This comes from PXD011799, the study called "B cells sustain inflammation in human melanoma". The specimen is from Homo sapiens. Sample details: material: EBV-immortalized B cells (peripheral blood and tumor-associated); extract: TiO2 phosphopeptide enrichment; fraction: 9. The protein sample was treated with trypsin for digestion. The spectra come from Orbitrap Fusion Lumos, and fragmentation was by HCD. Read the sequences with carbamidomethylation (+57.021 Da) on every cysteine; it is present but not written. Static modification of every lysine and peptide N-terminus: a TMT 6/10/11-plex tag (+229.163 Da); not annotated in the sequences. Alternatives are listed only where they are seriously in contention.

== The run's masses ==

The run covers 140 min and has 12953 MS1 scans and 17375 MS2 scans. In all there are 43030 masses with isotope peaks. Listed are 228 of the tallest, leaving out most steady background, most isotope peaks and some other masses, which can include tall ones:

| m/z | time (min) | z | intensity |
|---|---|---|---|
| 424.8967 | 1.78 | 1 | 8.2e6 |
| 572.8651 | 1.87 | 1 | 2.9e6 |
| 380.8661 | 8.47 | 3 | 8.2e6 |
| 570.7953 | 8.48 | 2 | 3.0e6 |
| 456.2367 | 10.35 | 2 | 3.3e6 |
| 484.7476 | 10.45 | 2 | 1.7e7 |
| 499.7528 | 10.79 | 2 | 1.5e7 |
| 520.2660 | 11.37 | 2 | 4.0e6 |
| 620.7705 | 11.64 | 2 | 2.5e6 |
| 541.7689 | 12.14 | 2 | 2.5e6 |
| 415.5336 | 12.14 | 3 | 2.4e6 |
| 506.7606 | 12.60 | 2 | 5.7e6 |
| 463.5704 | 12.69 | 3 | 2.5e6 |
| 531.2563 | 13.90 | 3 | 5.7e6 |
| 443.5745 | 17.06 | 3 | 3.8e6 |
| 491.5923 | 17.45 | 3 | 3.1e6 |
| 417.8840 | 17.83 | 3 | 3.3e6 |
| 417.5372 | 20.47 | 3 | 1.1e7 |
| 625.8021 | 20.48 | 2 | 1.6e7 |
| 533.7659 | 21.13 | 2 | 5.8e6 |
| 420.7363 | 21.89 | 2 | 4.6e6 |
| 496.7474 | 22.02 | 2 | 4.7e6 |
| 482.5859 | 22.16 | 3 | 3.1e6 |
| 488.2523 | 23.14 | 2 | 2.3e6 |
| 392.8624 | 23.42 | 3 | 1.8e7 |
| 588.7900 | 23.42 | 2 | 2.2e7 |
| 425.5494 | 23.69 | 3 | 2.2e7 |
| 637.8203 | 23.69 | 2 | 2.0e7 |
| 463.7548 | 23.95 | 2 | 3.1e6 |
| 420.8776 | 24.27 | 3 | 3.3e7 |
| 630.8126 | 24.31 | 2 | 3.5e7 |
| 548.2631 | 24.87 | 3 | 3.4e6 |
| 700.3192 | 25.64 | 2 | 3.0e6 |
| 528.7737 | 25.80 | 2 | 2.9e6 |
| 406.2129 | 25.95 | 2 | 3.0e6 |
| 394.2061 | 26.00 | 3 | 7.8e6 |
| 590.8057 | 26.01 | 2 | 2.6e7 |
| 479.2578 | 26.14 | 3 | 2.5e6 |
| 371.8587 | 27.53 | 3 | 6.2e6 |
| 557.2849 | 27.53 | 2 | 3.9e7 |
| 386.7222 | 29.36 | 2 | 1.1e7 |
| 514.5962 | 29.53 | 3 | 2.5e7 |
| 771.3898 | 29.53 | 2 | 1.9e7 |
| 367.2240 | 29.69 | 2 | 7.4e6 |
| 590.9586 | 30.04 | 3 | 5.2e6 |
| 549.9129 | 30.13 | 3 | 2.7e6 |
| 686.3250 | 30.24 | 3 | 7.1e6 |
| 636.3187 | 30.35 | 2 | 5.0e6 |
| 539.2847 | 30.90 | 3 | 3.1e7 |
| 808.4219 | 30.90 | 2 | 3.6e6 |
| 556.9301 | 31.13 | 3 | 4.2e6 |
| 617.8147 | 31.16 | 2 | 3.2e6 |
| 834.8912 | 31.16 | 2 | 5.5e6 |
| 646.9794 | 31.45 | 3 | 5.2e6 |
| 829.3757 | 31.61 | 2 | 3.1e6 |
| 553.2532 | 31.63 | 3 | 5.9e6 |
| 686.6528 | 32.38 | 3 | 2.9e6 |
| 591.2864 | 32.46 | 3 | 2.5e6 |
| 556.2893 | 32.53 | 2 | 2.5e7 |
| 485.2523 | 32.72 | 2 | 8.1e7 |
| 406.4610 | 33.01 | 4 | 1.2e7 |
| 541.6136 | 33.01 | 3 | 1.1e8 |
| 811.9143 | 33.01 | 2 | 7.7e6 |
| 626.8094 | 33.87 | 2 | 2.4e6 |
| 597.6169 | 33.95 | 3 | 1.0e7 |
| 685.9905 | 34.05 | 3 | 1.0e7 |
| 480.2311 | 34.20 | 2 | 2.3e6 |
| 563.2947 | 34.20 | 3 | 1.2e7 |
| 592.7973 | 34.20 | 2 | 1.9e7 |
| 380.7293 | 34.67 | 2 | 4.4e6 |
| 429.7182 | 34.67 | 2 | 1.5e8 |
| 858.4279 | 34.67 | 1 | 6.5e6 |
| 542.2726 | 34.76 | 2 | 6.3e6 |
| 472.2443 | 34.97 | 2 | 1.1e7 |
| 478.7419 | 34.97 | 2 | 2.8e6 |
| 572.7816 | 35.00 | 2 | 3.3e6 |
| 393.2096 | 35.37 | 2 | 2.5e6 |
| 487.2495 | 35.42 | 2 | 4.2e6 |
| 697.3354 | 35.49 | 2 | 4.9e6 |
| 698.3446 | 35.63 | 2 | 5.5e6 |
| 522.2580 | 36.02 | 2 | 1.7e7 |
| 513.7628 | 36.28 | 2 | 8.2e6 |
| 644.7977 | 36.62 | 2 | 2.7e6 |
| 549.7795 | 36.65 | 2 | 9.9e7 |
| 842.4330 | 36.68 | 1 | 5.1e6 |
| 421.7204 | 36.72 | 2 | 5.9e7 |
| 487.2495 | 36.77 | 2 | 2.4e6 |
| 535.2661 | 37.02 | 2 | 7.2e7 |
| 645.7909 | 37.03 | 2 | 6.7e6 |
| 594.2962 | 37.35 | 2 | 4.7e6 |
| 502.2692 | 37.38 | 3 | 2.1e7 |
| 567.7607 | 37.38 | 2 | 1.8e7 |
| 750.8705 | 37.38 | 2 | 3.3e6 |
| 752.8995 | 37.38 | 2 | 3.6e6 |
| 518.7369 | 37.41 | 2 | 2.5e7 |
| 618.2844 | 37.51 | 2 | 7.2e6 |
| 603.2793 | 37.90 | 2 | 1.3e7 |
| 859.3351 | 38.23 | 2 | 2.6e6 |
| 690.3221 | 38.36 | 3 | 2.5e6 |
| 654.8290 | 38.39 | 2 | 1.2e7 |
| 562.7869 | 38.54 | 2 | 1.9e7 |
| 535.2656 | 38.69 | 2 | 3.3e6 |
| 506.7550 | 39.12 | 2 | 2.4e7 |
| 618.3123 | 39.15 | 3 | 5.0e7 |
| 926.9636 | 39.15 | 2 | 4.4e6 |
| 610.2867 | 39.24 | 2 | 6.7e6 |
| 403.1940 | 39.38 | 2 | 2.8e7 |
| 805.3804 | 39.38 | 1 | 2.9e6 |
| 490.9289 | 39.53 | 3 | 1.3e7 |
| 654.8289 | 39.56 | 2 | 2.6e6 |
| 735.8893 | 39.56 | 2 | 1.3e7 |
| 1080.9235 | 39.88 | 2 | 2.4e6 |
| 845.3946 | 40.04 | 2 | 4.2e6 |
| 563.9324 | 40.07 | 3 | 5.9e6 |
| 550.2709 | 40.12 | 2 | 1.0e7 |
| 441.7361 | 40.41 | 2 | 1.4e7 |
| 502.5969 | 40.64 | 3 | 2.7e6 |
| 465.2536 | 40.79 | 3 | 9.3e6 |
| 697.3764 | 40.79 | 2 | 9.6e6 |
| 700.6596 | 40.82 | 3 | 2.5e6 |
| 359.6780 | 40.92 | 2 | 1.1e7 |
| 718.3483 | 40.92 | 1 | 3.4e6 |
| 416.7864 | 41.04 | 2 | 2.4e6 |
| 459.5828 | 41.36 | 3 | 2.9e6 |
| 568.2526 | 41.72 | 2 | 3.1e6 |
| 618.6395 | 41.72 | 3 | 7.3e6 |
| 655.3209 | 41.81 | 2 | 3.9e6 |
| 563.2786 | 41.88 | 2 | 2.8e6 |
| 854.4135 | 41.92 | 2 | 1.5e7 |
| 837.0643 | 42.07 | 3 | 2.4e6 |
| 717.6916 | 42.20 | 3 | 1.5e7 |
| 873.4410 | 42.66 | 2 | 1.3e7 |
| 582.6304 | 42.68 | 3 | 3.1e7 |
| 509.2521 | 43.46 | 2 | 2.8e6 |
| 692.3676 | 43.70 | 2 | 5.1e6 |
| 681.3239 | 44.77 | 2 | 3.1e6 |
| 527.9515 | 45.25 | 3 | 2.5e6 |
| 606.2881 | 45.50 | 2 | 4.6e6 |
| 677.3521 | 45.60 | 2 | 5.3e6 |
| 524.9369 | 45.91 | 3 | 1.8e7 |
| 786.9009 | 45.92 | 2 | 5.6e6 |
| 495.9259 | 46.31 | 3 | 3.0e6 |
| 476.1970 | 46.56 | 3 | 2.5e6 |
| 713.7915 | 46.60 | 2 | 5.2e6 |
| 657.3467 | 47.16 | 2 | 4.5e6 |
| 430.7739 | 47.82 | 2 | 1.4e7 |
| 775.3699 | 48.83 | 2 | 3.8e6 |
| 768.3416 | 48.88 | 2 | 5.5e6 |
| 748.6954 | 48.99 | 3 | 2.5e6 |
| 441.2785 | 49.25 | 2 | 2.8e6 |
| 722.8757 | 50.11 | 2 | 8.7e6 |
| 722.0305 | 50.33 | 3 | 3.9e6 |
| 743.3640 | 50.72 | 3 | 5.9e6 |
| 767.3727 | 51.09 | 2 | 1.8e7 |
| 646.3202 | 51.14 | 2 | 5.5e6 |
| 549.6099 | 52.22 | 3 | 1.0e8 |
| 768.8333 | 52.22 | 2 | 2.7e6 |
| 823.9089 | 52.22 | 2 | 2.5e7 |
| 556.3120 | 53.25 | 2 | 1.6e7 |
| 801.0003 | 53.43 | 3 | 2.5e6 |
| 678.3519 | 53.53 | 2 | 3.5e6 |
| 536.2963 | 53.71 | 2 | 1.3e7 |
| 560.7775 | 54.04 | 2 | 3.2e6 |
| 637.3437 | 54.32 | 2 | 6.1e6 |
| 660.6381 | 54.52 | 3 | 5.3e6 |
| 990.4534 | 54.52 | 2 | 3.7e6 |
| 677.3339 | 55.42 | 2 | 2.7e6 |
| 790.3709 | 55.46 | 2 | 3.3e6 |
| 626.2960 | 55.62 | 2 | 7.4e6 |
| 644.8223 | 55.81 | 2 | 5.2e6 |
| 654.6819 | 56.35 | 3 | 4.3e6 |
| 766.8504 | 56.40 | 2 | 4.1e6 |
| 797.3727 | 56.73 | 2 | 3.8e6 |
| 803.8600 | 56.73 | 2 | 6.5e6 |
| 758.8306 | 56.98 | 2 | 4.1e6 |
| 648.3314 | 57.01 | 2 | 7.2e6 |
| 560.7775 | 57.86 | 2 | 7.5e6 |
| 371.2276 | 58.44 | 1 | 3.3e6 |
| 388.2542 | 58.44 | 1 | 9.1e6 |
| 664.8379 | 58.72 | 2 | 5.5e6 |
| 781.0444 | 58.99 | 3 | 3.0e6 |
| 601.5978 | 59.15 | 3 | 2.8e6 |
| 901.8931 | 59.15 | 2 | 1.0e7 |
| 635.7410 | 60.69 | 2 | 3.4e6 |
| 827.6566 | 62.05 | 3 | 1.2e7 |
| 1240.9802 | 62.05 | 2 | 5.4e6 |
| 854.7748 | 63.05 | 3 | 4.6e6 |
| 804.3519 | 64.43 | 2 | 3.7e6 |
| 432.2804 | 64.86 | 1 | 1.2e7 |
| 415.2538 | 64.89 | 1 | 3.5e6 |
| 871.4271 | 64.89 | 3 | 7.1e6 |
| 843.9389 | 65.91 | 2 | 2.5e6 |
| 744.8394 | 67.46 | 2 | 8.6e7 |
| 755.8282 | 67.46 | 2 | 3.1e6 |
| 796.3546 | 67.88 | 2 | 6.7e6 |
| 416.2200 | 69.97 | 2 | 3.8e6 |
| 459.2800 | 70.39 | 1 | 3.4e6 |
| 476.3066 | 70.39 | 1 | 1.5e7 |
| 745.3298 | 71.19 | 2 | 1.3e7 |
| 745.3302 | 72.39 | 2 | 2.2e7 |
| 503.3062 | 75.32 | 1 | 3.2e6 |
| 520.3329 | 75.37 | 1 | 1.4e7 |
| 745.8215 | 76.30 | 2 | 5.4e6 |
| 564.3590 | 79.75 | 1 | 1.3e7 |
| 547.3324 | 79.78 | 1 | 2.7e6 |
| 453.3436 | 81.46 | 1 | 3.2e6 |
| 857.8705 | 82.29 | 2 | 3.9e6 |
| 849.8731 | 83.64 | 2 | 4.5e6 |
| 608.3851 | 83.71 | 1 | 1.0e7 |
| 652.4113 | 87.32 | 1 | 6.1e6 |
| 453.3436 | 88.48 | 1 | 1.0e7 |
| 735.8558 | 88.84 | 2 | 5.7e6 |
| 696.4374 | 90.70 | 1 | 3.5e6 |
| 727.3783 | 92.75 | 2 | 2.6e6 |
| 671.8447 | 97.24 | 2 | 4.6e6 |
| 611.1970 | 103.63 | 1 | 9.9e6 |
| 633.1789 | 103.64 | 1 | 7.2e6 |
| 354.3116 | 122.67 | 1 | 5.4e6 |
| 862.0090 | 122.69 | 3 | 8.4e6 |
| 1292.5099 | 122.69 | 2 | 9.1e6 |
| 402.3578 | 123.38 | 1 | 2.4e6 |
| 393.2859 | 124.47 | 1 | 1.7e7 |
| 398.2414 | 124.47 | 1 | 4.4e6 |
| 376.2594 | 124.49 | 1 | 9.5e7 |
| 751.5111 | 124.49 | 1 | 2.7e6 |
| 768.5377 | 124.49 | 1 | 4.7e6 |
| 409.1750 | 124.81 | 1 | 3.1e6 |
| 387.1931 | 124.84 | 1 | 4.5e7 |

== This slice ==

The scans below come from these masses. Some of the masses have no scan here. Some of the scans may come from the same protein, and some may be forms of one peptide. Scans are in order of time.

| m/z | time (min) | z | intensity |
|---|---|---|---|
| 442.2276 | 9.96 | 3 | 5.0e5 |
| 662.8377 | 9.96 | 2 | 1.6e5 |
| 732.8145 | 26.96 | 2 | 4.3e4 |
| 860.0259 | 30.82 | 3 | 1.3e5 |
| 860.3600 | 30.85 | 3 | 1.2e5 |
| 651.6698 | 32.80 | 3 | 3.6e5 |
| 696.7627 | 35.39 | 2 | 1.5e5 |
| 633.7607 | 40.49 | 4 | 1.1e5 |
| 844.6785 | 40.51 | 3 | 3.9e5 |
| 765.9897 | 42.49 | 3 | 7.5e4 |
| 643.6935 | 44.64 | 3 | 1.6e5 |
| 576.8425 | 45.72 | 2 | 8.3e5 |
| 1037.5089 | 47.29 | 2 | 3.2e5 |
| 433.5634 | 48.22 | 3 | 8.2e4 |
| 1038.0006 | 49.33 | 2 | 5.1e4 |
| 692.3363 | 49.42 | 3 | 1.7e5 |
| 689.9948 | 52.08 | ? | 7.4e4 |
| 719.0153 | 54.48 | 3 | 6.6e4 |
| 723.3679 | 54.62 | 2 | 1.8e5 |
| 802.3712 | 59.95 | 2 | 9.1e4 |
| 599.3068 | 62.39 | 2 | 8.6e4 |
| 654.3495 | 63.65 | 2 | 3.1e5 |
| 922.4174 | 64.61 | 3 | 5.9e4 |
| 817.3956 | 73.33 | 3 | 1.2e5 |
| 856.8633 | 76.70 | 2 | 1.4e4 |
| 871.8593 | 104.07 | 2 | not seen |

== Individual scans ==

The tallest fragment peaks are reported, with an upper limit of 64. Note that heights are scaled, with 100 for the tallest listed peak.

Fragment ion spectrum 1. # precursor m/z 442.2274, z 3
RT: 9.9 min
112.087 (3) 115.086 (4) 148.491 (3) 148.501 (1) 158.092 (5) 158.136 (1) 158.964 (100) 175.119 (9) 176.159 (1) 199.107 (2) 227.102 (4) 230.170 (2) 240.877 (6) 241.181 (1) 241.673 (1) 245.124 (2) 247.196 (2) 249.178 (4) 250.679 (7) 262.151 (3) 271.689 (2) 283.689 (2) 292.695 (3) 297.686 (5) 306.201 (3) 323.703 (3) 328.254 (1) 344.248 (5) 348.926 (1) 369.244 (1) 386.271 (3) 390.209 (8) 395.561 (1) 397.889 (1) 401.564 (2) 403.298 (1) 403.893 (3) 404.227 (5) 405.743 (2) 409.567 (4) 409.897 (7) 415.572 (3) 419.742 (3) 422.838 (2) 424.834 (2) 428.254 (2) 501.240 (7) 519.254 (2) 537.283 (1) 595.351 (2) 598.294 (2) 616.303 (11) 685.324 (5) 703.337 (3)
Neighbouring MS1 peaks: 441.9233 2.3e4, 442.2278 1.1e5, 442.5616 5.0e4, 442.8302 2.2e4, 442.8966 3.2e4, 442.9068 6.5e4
Proposed peptides:
* RRS[Phospho]PEQSR	99%
From: Protein FAM117B (FAM117B, Q6P1L5)
Fragment annotation: 112.087 is imm R-NH3, 158.092 is y1-NH3, 175.119 is y1, 230.170 is tag ion, 245.124 is y2-NH3, 262.151 is y2, 271.689 is b2^2, 306.201 is b3-H3PO4^2, 386.271 is b1, 390.209 is y3, 409.567 is prec-H3PO4^3, 501.240 is y4-H2O, 519.254 is y4, 598.294 is y5-H2O, 616.303 is y5, 685.324 is y6-H3PO4

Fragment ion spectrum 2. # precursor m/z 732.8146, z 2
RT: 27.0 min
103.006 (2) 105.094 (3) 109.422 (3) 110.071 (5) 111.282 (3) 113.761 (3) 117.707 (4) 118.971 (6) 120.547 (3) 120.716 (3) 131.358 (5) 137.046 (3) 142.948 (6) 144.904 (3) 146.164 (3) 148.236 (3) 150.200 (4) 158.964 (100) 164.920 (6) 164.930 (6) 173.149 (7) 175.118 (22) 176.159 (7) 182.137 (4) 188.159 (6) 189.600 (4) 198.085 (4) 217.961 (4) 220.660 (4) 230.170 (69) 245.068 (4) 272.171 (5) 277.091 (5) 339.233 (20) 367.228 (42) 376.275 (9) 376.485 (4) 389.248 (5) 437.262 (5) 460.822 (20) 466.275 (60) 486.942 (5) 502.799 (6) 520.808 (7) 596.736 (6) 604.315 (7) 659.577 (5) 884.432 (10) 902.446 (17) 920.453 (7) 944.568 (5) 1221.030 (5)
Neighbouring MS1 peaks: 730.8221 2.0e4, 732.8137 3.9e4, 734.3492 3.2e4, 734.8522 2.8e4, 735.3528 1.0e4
Proposed peptides:
* HPS[Phospho]GGSS[Phospho]PPPR	65%
* HPSGGS[Phospho]S[Phospho]PPPR	15%
* HPS[Phospho]GGS[Phospho]SPPPR	10%
From: Pleckstrin homology domain-containing family A member 7 (PLEKHA7, Q6IQ23)
Fragment annotation for the leading candidate: 110.071 is imm H, 175.118 is y1, 230.170 is tag ion, 272.171 is y2, 339.233 is a1, 367.228 is b1, 466.275 is y4

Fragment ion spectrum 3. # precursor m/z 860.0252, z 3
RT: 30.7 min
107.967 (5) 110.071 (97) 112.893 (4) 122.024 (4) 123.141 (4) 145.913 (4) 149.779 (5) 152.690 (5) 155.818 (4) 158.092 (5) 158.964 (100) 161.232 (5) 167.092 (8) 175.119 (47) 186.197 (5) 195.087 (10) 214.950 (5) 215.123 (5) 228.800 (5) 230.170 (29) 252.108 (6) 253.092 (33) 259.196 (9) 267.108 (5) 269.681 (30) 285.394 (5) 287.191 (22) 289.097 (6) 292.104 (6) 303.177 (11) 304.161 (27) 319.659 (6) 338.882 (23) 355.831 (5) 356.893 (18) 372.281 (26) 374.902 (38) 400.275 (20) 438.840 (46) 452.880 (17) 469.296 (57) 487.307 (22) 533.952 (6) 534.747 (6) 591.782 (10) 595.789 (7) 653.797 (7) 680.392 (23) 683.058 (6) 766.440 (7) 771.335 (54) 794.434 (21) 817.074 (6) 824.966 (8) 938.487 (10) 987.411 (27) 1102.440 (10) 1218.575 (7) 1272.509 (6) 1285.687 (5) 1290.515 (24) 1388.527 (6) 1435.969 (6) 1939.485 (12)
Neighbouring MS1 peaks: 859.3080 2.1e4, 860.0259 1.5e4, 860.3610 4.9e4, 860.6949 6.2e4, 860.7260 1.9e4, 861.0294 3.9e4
Proposed peptides:
* GLS[Phospho]PNNSGHDSTDTDSNHEER	95%
From: Zinc finger protein Aiolos (IKZF3, Q9UKT9)
Fragment annotation: 110.071 is imm H, 158.092 is y1-NH3, 167.092 is internal GH-CO, 175.119 is y1, 195.087 is internal GH, 230.170 is tag ion, 252.108 is internal NH, 253.092 is internal HD, 259.196 is a1, 267.108 is internal HE, 287.191 is b1, 304.161 is y2, 372.281 is a2, 400.275 is b2, 469.296 is b3-H3PO4, 595.789 is b10-H3PO4^2, 680.392 is b5-H3PO4, 771.335 is y6, 794.434 is b6-H3PO4, 938.487 is b8-H3PO4, 987.411 is y8, 1102.440 is y9, 1272.509 is y11-H2O, 1290.515 is y11, 1388.527 is y12-NH3

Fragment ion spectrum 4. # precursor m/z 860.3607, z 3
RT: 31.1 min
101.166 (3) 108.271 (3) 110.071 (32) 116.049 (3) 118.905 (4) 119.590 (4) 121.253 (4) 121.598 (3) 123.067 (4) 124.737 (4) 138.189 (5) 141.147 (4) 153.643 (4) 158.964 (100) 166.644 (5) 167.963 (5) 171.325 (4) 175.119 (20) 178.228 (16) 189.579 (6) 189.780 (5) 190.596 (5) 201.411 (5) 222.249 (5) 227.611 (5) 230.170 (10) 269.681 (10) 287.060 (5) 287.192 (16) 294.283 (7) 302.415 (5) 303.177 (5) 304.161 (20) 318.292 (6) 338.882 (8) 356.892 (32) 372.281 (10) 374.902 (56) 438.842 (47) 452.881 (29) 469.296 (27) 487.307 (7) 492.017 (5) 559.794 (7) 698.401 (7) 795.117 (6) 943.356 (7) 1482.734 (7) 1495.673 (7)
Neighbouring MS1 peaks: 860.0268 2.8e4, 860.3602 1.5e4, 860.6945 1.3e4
Proposed peptides:
* GLSPNNSGHDSTDTDS[Phospho]NHEER picked at isotope +1	20%
* GLSPNNSGHDSTDT[Phospho]DSNHEER picked at isotope +1	20%
* GLSPNNSGHDS[Phospho]TDTDSNHEER picked at isotope +1	15%
* GLSPNNS[Phospho]GHDSTDTDSNHEER picked at isotope +1	10%
From: Zinc finger protein Aiolos (IKZF3, Q9UKT9), if the peptide is right
Fragment annotation for the leading candidate: 110.071 is imm H, 175.119 is y1, 230.170 is tag ion, 287.192 is b1, 304.161 is y2, 372.281 is a2, 469.296 is b3-H2O, 487.307 is b3, 698.401 is b5

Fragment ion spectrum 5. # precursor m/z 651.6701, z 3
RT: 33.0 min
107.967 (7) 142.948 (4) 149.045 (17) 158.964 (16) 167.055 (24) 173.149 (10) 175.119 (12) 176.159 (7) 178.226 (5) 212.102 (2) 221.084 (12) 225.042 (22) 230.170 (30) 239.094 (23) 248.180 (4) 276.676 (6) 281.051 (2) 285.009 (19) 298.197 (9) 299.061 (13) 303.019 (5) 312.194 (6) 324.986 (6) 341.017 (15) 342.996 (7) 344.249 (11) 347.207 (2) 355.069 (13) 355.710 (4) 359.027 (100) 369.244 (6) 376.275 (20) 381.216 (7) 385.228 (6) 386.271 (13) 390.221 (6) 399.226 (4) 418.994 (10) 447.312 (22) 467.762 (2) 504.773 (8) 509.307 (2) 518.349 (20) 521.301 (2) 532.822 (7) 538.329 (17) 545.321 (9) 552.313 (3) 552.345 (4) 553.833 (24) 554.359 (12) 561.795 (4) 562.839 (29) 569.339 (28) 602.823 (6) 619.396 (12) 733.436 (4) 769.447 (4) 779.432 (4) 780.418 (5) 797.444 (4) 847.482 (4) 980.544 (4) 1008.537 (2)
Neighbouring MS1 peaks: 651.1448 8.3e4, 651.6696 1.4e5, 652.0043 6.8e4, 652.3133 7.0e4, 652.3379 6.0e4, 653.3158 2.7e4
Proposed peptides:
* RPS[Phospho]ASSPNNNTAAK	98%
From: Lysine-specific demethylase PHF2 (PHF2, O75151)
Fragment annotation: 230.170 is tag ion, 276.676 is b3-H3PO4^2, 312.194 is b4-H3PO4^2, 355.710 is b5-H3PO4^2, 376.275 is y1, 386.271 is b1, 399.226 is b6-H3PO4^2, 447.312 is y2, 504.773 is b8-H3PO4^2, 518.349 is y3, 552.345 is b3-H3PO4, 561.795 is b9-H3PO4^2, 619.396 is y4, 733.436 is y5, 797.444 is b6-H3PO4, 847.482 is y6, 1008.537 is b8-H3PO4

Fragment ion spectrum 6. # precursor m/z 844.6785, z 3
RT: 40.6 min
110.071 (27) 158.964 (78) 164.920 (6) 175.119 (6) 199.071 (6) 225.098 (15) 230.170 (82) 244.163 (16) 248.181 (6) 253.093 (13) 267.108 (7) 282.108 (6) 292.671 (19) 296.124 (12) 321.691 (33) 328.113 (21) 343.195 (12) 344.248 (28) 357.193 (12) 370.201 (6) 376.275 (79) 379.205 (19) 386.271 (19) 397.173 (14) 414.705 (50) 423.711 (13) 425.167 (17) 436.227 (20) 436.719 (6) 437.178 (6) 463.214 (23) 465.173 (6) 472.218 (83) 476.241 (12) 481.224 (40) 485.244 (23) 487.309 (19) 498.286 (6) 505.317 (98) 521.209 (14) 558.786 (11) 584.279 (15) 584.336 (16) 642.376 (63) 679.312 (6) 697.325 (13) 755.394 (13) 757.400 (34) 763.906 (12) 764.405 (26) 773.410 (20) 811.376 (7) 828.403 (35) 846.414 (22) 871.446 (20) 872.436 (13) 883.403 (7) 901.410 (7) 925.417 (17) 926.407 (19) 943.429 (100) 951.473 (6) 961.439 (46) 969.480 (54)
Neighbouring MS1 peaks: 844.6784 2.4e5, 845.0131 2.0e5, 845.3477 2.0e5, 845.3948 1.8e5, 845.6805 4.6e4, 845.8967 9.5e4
Proposed peptides:
* RES[Phospho]EDDPES[Phospho]EPDDHEK	99%
From: Intron Large complex component GCFC2 (GCFC2, P16383)
Fragment annotation: 110.071 is imm H, 225.098 is internal DH-CO, 230.170 is tag ion, 253.093 is internal DH, 267.108 is internal HE, 292.671 is b3-H3PO4^2, 321.691 is y3^2, 328.113 is internal DDP, 357.193 is b4-H3PO4^2, 370.201 is y4-H2O^2, 376.275 is y1, 379.205 is y4^2, 386.271 is b1, 397.173 is b4-H2O^2, 414.705 is b5-H3PO4^2, 436.719 is y5^2, 465.173 is internal PDDH, 472.218 is b6-H3PO4^2, 476.241 is y6-H2O^2, 485.244 is y6^2, 487.309 is y2-H2O, 498.286 is b2-NH3, 505.317 is y2, 521.209 is b6^2, 584.279 is y8-H3PO4^2, 584.336 is b3-H3PO4, 642.376 is y3, 697.325 is y10-H3PO4^2, 757.400 is y4, 828.403 is b5-H3PO4, 872.436 is y5, 943.429 is b6-H3PO4, 951.473 is y6-H2O, 969.480 is y6

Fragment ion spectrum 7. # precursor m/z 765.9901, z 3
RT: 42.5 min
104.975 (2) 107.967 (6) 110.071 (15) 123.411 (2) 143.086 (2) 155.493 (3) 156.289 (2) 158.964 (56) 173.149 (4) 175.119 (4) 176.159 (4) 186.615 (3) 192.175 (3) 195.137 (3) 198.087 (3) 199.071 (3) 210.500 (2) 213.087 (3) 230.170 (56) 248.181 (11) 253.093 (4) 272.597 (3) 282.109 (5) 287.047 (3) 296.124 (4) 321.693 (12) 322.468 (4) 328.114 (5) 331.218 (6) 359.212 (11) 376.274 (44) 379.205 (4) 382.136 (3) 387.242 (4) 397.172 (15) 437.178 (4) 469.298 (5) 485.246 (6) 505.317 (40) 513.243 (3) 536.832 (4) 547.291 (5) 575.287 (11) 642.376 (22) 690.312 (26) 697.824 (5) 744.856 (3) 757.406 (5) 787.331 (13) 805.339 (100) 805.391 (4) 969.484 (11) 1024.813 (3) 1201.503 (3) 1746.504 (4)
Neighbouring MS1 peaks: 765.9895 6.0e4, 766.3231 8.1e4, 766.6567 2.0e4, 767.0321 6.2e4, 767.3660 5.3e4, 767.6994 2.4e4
Relative to scan 6, this peptide measures about 236.07 Da lighter. Shared peaks include scan 6's y1, y2, y3, y3^2, y4, y4^2, y6 and y6^2.
Proposed peptides:
* ESEDDPES[Phospho]EPDDHEK	99%
From: Intron Large complex component GCFC2 (GCFC2, P16383)
Fragment annotation: 110.071 is imm H, 213.087 is internal DP, 230.170 is tag ion, 253.093 is internal DH, 321.693 is y3^2, 328.114 is internal DDP, 331.218 is a1, 359.212 is b1, 376.274 is y1, 379.205 is y4^2, 382.136 is internal DHE, 485.246 is y6^2, 505.317 is y2, 547.291 is a3, 575.287 is b3, 642.376 is y3, 690.312 is b4, 757.406 is y4, 787.331 is b5-H2O, 805.339 is b5, 969.484 is y6

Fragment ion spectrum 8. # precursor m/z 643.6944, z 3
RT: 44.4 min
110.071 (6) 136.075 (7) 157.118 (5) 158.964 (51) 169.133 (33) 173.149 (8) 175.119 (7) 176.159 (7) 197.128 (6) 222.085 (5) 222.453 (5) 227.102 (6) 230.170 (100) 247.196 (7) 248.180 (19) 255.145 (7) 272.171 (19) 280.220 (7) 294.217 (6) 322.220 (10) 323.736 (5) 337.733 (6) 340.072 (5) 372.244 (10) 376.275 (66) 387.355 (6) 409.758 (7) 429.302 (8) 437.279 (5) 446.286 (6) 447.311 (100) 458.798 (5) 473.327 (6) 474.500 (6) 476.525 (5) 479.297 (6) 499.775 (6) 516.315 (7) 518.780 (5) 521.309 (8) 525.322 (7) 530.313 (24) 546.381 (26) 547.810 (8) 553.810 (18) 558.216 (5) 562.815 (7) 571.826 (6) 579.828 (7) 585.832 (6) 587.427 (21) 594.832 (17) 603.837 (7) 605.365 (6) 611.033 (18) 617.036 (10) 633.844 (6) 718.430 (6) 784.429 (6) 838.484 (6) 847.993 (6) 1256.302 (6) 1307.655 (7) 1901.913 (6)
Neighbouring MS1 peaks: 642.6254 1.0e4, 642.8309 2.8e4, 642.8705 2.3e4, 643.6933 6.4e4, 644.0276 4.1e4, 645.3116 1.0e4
Proposed peptides:
* KSSGTGT[Phospho]EPVAK	40%
* KSS[Phospho]GTGTEPVAK	35%
* KSSGT[Phospho]GTEPVAK	15%
From: Aftiphilin (AFTPH, Q6ULP2)
Fragment annotation for the leading candidate: 230.170 is tag ion, 294.217 is b1^2, 322.220 is y4^2, 337.733 is b2^2, 372.244 is b3-H2O^2, 376.275 is y1, 409.758 is b4^2, 429.302 is y2-H2O, 447.311 is y2, 530.313 is b7-H3PO4^2, 546.381 is y3, 587.427 is b1, 594.832 is b8-H3PO4^2, 611.033 is prec-H3PO4^3

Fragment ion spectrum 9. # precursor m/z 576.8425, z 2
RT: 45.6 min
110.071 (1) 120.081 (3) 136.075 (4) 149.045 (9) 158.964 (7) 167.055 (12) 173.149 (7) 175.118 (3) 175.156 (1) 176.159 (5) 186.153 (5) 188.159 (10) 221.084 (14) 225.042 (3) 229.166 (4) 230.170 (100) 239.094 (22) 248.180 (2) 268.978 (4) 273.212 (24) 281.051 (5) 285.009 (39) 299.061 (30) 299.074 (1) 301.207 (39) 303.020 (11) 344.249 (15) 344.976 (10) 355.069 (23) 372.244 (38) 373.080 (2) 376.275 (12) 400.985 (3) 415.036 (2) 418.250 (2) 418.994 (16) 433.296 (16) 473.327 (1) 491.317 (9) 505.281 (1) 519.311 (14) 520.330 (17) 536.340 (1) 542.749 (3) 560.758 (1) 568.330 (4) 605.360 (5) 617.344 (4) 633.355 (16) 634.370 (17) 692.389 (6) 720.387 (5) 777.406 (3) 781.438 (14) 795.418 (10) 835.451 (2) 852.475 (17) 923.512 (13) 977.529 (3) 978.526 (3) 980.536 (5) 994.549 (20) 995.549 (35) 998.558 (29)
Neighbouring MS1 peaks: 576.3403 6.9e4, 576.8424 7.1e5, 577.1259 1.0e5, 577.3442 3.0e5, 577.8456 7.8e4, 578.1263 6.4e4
Proposed peptides:
* AAFNSGK	99%
From: Glyceraldehyde-3-phosphate dehydrogenase (GAPDH, P04406)
Fragment annotation: 120.081 is imm F, 230.170 is tag ion, 273.212 is a1, 301.207 is b1, 344.249 is a2, 372.244 is b2, 376.275 is y1, 433.296 is y2, 491.317 is a3, 519.311 is b3, 520.330 is y3, 568.330 is prec-NH3^2, 605.360 is a4, 617.344 is y4-NH3, 633.355 is b4, 634.370 is y4, 692.389 is a5, 720.387 is b5, 777.406 is b6, 781.438 is y5, 835.451 is y6-NH3, 852.475 is y6

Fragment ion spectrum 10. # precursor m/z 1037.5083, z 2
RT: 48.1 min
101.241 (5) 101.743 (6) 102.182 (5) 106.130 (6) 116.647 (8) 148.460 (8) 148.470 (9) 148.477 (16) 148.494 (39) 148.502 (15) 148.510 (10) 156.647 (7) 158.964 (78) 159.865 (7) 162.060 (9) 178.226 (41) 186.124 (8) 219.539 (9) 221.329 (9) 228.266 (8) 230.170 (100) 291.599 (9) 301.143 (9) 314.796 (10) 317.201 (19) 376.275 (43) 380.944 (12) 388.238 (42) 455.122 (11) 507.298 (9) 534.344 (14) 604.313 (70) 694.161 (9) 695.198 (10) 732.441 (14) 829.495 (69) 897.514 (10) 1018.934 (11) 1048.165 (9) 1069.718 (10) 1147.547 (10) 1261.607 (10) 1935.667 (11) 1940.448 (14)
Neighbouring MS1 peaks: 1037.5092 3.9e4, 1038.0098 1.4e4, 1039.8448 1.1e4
Proposed peptides:
* SATDGNTSTT[Phospho]PPTSAK	45%
* SATDGNT[Phospho]STTPPTSAK	25%
* SATDGNTS[Phospho]TTPPTSAK	20%
* SATDGNTST[Phospho]TPPTSAK	10%
From: Cullin-4B (CUL4B, Q13620)
Fragment annotation for the leading candidate: 230.170 is tag ion, 317.201 is b1, 376.275 is y1, 388.238 is b2, 507.298 is y8-H3PO4^2, 534.344 is y3, 604.313 is b4, 732.441 is y5, 829.495 is y6, 1147.547 is b10-H3PO4

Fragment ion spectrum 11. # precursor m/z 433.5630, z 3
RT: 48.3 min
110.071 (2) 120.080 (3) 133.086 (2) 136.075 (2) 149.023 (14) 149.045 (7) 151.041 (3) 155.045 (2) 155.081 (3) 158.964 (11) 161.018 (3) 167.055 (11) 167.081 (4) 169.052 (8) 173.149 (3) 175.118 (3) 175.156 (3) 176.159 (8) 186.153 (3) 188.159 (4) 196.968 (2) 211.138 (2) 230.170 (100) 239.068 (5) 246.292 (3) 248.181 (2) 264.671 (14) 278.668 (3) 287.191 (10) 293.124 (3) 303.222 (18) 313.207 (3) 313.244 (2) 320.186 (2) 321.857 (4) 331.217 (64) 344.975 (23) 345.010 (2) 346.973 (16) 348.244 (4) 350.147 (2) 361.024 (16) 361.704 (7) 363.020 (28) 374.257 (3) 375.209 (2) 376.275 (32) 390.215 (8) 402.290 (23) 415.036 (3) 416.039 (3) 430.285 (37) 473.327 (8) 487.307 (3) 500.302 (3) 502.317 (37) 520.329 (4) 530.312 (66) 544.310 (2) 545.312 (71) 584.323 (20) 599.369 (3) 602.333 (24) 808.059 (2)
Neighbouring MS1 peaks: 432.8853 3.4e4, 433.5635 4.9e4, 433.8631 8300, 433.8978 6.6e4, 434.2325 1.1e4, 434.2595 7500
Proposed peptides:
* TVDGPS[Phospho]GK	99%
From: Glyceraldehyde-3-phosphate dehydrogenase (GAPDH, P04406)
Fragment annotation: 155.081 is internal GP, 230.170 is tag ion, 303.222 is a1, 331.217 is b1, 376.275 is y1, 402.290 is a2, 430.285 is b2, 502.317 is y3-H3PO4, 545.312 is b3, 584.323 is b4-H2O, 599.369 is y4-H3PO4, 602.333 is b4

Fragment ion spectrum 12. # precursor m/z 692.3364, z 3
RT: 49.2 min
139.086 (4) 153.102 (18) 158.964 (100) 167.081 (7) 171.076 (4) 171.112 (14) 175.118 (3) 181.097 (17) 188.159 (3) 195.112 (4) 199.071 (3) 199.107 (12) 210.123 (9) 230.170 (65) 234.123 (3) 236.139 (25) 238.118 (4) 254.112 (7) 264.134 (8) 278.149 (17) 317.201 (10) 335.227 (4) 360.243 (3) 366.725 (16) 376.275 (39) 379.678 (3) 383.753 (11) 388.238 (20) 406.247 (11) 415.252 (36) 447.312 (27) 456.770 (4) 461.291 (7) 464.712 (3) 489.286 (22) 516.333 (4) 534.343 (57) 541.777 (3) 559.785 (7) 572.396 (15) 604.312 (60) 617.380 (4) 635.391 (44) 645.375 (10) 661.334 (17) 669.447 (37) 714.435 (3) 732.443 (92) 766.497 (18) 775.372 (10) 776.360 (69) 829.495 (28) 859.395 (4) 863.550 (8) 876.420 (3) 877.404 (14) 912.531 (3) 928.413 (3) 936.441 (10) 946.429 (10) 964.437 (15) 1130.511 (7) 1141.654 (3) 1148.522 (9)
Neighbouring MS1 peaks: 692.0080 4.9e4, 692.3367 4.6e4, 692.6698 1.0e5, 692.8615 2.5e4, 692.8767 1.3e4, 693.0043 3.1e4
Proposed peptides:
* SATDGN[Deamidated]TS[Phospho]TTPPTSAK	90%
From: Cullin-4B (CUL4B, Q13620)
Fragment annotation: 171.112 is internal TP-CO, 181.097 is internal TP-H2O, 195.112 is internal PP, 199.107 is internal TP, 230.170 is tag ion, 317.201 is b1, 360.243 is a2, 366.725 is y5^2, 376.275 is y1, 388.238 is b2, 406.247 is y6-H2O^2, 415.252 is y6^2, 447.312 is y2, 456.770 is y7-H2O^2, 461.291 is a3, 489.286 is b3, 516.333 is y3-H2O, 534.343 is y3, 604.312 is b4, 617.380 is y4-H2O, 635.391 is y4, 661.334 is b5, 714.435 is y5-H2O, 732.443 is y5, 776.360 is b6, 829.495 is y6, 859.395 is b7-H2O, 877.404 is b7, 912.531 is y7-H2O, 946.429 is b8-H3PO4, 1148.522 is b10-H3PO4

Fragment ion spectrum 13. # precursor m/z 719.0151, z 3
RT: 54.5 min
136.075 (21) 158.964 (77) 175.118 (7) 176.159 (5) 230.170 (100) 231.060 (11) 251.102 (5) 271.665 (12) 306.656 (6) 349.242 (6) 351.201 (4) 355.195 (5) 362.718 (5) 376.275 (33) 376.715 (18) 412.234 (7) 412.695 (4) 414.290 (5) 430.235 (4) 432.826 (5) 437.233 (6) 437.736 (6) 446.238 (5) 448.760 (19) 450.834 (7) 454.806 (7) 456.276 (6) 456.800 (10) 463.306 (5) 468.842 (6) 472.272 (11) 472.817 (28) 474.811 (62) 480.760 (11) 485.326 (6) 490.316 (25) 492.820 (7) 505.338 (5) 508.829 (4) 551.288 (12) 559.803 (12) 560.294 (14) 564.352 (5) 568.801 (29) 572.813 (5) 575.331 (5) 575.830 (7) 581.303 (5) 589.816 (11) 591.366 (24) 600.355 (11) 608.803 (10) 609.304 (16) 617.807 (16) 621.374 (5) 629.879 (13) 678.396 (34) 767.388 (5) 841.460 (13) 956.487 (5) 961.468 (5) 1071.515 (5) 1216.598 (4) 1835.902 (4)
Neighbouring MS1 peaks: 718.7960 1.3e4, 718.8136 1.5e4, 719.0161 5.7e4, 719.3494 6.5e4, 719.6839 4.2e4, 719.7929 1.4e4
Proposed peptides:
* SRS[Phospho]TTELDDYSTNK	85%
* SRSTT[Phospho]ELDDYSTNK	5%
From: LIM domain only protein 7 (LMO7, Q8WWI1)
Fragment annotation for the leading candidate: 136.075 is imm Y, 230.170 is tag ion, 271.665 is b3-H3PO4^2, 376.275 is y1, 412.695 is b5-H2O^2, 437.233 is b6-H3PO4^2, 437.736 is b6-H3PO4^2 M+1, 456.276 is b2-NH3, 490.316 is y2, 551.288 is b8-H3PO4^2, 591.366 is y3, 608.803 is b9-H3PO4^2, 678.396 is y4, 841.460 is y5, 956.487 is y6, 1071.515 is y7, 1216.598 is b9-H3PO4

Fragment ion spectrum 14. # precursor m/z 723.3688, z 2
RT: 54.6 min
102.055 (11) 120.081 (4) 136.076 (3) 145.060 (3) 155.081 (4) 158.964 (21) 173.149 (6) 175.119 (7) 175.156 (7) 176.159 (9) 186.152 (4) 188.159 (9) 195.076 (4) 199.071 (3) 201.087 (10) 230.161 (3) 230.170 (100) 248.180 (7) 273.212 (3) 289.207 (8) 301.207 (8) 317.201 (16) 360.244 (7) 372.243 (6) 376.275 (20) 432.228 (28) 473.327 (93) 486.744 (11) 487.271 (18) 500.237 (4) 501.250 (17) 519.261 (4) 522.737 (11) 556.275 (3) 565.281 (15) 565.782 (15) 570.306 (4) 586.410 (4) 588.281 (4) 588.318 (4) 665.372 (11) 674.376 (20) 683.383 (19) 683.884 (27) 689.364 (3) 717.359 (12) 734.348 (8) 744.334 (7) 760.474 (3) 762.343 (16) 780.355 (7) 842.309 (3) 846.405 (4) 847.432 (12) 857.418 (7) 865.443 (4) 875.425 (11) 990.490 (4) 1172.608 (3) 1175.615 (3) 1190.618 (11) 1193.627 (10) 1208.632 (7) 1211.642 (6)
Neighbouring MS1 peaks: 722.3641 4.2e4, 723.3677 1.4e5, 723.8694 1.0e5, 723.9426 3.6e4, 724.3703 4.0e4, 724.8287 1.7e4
Proposed peptides:
* SDSS[Phospho]SSLPK	75%
* SDS[Phospho]SSSLPK	20%
From: Holliday junction recognition protein (HJURP, Q8NCD3)
Fragment annotation for the leading candidate: 230.170 is tag ion, 289.207 is a1, 317.201 is b1, 376.275 is y1, 432.228 is b2, 473.327 is y2, 501.250 is b3-H2O, 519.261 is b3, 586.410 is y3, 588.281 is b4-H3PO4, 674.376 is prec-H3PO4^2, 760.474 is y5, 762.343 is b6-H3PO4, 842.309 is b6-H2O, 875.425 is b7-H3PO4

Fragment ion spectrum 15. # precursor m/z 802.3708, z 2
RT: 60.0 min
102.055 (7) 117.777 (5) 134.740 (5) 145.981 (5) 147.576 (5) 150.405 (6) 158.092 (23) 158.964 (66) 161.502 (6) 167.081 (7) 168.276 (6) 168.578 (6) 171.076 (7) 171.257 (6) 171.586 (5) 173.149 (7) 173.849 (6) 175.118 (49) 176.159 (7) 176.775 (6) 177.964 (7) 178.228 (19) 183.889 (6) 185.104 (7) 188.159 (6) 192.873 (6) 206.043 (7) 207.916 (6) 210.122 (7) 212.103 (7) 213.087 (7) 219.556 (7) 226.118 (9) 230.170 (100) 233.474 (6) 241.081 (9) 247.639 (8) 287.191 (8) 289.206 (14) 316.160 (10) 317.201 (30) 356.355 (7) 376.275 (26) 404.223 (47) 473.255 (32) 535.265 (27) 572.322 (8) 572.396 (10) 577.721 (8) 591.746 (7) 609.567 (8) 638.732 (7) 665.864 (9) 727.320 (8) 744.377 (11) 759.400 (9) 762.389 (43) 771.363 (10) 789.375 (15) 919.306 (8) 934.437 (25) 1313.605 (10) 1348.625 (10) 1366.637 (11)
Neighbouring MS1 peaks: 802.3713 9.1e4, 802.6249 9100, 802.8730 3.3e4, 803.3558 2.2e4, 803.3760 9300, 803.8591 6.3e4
Proposed peptides:
* SSS[Phospho]VGCLAEASAR	60%
* SS[Phospho]SVGCLAEASAR	40%
From: Transcription factor HIVEP3 (HIVEP3, Q5T1R4)
Fragment annotation for the leading candidate: 102.055 is imm E, 158.092 is y1-NH3, 175.118 is y1, 230.170 is tag ion, 289.206 is a1, 316.160 is y3-NH3, 317.201 is b1, 404.223 is y4, 473.255 is b3-H3PO4, 572.322 is b4-H3PO4, 591.746 is y11-H2O^2, 727.320 is b5, 789.375 is b6-H3PO4, 934.437 is y9

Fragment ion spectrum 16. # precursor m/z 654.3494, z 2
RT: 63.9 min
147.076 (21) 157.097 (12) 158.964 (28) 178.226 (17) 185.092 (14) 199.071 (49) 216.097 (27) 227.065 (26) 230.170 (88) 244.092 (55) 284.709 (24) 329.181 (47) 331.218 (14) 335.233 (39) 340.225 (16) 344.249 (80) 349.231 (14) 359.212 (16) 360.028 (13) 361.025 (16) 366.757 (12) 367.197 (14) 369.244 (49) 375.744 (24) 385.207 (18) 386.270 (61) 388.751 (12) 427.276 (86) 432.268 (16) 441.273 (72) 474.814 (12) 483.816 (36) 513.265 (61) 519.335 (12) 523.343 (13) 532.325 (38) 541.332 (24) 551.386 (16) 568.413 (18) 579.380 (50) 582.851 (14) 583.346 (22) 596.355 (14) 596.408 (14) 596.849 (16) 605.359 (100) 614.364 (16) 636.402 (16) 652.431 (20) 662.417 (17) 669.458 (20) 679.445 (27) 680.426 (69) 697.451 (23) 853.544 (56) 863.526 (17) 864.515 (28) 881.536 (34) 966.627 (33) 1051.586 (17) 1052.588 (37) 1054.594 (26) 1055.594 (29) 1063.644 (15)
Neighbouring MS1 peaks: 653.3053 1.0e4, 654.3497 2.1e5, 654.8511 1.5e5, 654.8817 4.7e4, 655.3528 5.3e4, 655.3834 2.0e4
Proposed peptides:
* RPLTPSLS[Phospho]Q	99%
From: Coiled-coil domain-containing protein 88B (CCDC88B, A6NC98)
Fragment annotation: 147.076 is y1, 157.097 is internal PS-CO, 185.092 is internal PS, 216.097 is y2-H3PO4, 230.170 is tag ion, 329.181 is y3-H3PO4, 340.225 is b4-H2O^2, 349.231 is b4^2, 386.270 is b1, 388.751 is b5-H2O^2, 432.268 is b6-H2O^2, 441.273 is b6^2, 513.265 is y5-H3PO4, 532.325 is b8-H3PO4^2, 568.413 is a3, 579.380 is b3-NH3, 596.408 is b3, 605.359 is prec-H3PO4^2, 669.458 is a4, 679.445 is b4-H2O, 680.426 is b4-NH3, 697.451 is b4, 853.544 is a6, 863.526 is b6-H2O, 864.515 is b6-NH3, 881.536 is b6, 1063.644 is b8-H3PO4

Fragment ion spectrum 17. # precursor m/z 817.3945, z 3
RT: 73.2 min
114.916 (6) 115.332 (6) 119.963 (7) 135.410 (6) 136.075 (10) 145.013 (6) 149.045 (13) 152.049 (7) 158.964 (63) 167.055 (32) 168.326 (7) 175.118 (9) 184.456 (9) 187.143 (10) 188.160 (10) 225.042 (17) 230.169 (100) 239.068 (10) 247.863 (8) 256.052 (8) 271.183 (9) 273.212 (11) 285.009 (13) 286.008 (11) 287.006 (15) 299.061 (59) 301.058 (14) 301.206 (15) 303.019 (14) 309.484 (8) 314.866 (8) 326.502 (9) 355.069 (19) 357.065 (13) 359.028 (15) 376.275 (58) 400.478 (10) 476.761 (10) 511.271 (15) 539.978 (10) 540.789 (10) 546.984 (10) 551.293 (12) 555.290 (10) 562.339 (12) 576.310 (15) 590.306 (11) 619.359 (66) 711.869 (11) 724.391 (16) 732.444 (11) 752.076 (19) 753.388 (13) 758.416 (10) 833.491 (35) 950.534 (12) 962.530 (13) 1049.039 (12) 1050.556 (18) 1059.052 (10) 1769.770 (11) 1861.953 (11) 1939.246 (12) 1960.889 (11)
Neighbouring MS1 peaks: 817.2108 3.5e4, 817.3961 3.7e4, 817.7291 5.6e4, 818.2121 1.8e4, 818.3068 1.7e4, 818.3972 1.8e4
Proposed peptides:
* ASQS[Phospho]RPNSS[Phospho]ALETLGGEK	30%
* ASQS[Phospho]RPNS[Phospho]SALETLGGEK	30%
* AS[Phospho]QSRPNSS[Phospho]ALETLGGEK	15%
* AS[Phospho]QSRPNS[Phospho]SALETLGGEK	15%
From: Serine/threonine-protein kinase 10 (STK10, O94804)
Fragment annotation for the leading candidate: 230.169 is tag ion, 273.212 is a1, 301.206 is b1, 376.275 is y1, 476.761 is b7-H3PO4^2, 562.339 is y3, 619.359 is y4, 732.444 is y5, 833.491 is y6, 962.530 is y7

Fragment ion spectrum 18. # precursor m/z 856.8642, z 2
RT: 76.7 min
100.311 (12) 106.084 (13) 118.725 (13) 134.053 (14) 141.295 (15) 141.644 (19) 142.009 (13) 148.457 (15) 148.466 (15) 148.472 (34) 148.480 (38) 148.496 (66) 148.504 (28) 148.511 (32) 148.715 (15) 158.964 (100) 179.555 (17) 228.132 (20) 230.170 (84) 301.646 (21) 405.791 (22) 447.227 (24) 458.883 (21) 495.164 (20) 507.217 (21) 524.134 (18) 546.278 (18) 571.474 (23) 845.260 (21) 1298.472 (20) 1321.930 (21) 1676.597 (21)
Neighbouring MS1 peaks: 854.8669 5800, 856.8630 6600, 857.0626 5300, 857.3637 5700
Proposed peptides: no confident match

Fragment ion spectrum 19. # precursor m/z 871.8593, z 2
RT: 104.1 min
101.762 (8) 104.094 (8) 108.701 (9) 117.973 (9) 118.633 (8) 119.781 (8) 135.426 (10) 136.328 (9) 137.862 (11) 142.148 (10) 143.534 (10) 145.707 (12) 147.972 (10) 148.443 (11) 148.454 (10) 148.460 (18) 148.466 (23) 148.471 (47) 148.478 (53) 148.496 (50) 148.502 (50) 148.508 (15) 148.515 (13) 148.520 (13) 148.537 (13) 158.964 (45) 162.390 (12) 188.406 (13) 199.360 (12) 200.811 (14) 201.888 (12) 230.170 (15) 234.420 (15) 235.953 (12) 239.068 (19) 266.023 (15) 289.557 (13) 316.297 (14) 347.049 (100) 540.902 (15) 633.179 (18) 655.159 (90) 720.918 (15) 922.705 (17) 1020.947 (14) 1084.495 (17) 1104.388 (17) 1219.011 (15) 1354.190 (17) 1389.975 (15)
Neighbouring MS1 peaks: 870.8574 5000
Proposed peptides: none found

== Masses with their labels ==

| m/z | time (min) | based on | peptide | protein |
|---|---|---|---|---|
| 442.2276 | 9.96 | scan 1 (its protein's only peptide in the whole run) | RRS[Phospho]PEQSR | FAM117B (rests on one peptide) |
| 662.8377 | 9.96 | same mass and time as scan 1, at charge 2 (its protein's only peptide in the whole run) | RRS[Phospho]PEQSR | FAM117B (rests on one peptide) |
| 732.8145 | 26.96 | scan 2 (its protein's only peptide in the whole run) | HPS[Phospho]GGSS[Phospho]PPPR (site uncertain) | PLEKHA7 (rests on one peptide) |
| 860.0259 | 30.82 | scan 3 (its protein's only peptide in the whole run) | GLS[Phospho]PNNSGHDSTDTDSNHEER | IKZF3 (rests on one peptide) |
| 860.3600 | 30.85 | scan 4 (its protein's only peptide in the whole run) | GLSPNNSGHDSTDTDS[Phospho]NHEER picked at isotope +1 (only a guess) | IKZF3, if the peptide is right (rests on one peptide) |
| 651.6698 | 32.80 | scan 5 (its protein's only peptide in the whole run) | RPS[Phospho]ASSPNNNTAAK | PHF2 (rests on one peptide) |
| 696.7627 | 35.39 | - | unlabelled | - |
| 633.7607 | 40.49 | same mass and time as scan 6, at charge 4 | RES[Phospho]EDDPES[Phospho]EPDDHEK | GCFC2 |
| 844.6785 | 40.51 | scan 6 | RES[Phospho]EDDPES[Phospho]EPDDHEK | GCFC2 |
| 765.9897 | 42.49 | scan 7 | ESEDDPES[Phospho]EPDDHEK | GCFC2 |
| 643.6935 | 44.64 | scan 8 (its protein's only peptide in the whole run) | KSSGTGT[Phospho]EPVAK (site uncertain) | AFTPH (rests on one peptide) |
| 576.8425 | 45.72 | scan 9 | AAFNSGK | GAPDH |
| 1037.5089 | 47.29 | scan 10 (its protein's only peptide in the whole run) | SATDGNTSTT[Phospho]PPTSAK (site uncertain) | CUL4B (rests on one peptide) |
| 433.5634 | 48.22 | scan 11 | TVDGPS[Phospho]GK | GAPDH |
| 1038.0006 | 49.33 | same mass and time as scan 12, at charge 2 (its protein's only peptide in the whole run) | SATDGN[Deamidated]TS[Phospho]TTPPTSAK | CUL4B (rests on one peptide) |
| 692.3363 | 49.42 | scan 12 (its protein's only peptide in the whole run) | SATDGN[Deamidated]TS[Phospho]TTPPTSAK | CUL4B (rests on one peptide) |
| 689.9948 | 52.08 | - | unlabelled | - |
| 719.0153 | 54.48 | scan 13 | SRS[Phospho]TTELDDYSTNK (site uncertain) | LMO7 |
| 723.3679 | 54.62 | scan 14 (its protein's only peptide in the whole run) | SDSS[Phospho]SSLPK (site uncertain) | HJURP (rests on one peptide) |
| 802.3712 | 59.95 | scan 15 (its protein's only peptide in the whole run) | SSS[Phospho]VGCLAEASAR (site uncertain) | HIVEP3 (rests on one peptide) |
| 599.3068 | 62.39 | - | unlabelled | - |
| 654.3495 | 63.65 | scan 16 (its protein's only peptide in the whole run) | RPLTPSLS[Phospho]Q | CCDC88B (rests on one peptide) |
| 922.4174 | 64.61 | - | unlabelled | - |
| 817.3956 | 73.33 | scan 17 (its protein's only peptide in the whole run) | ASQS[Phospho]RPNSS[Phospho]ALETLGGEK (site uncertain) | STK10 (rests on one peptide) |
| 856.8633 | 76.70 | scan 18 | unlabelled | - |
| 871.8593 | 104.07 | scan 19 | unlabelled | - |

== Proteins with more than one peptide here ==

- Scans 6 and 7: 2 peptides of Intron Large complex component GCFC2 (GCFC2, P16383). These scans cover residues 172-187 of its 781 residues.
- Scans 9 and 11: 2 peptides of Glyceraldehyde-3-phosphate dehydrogenase (GAPDH, P04406). These scans cover residues 21-27 and 187-194 of its 335 residues.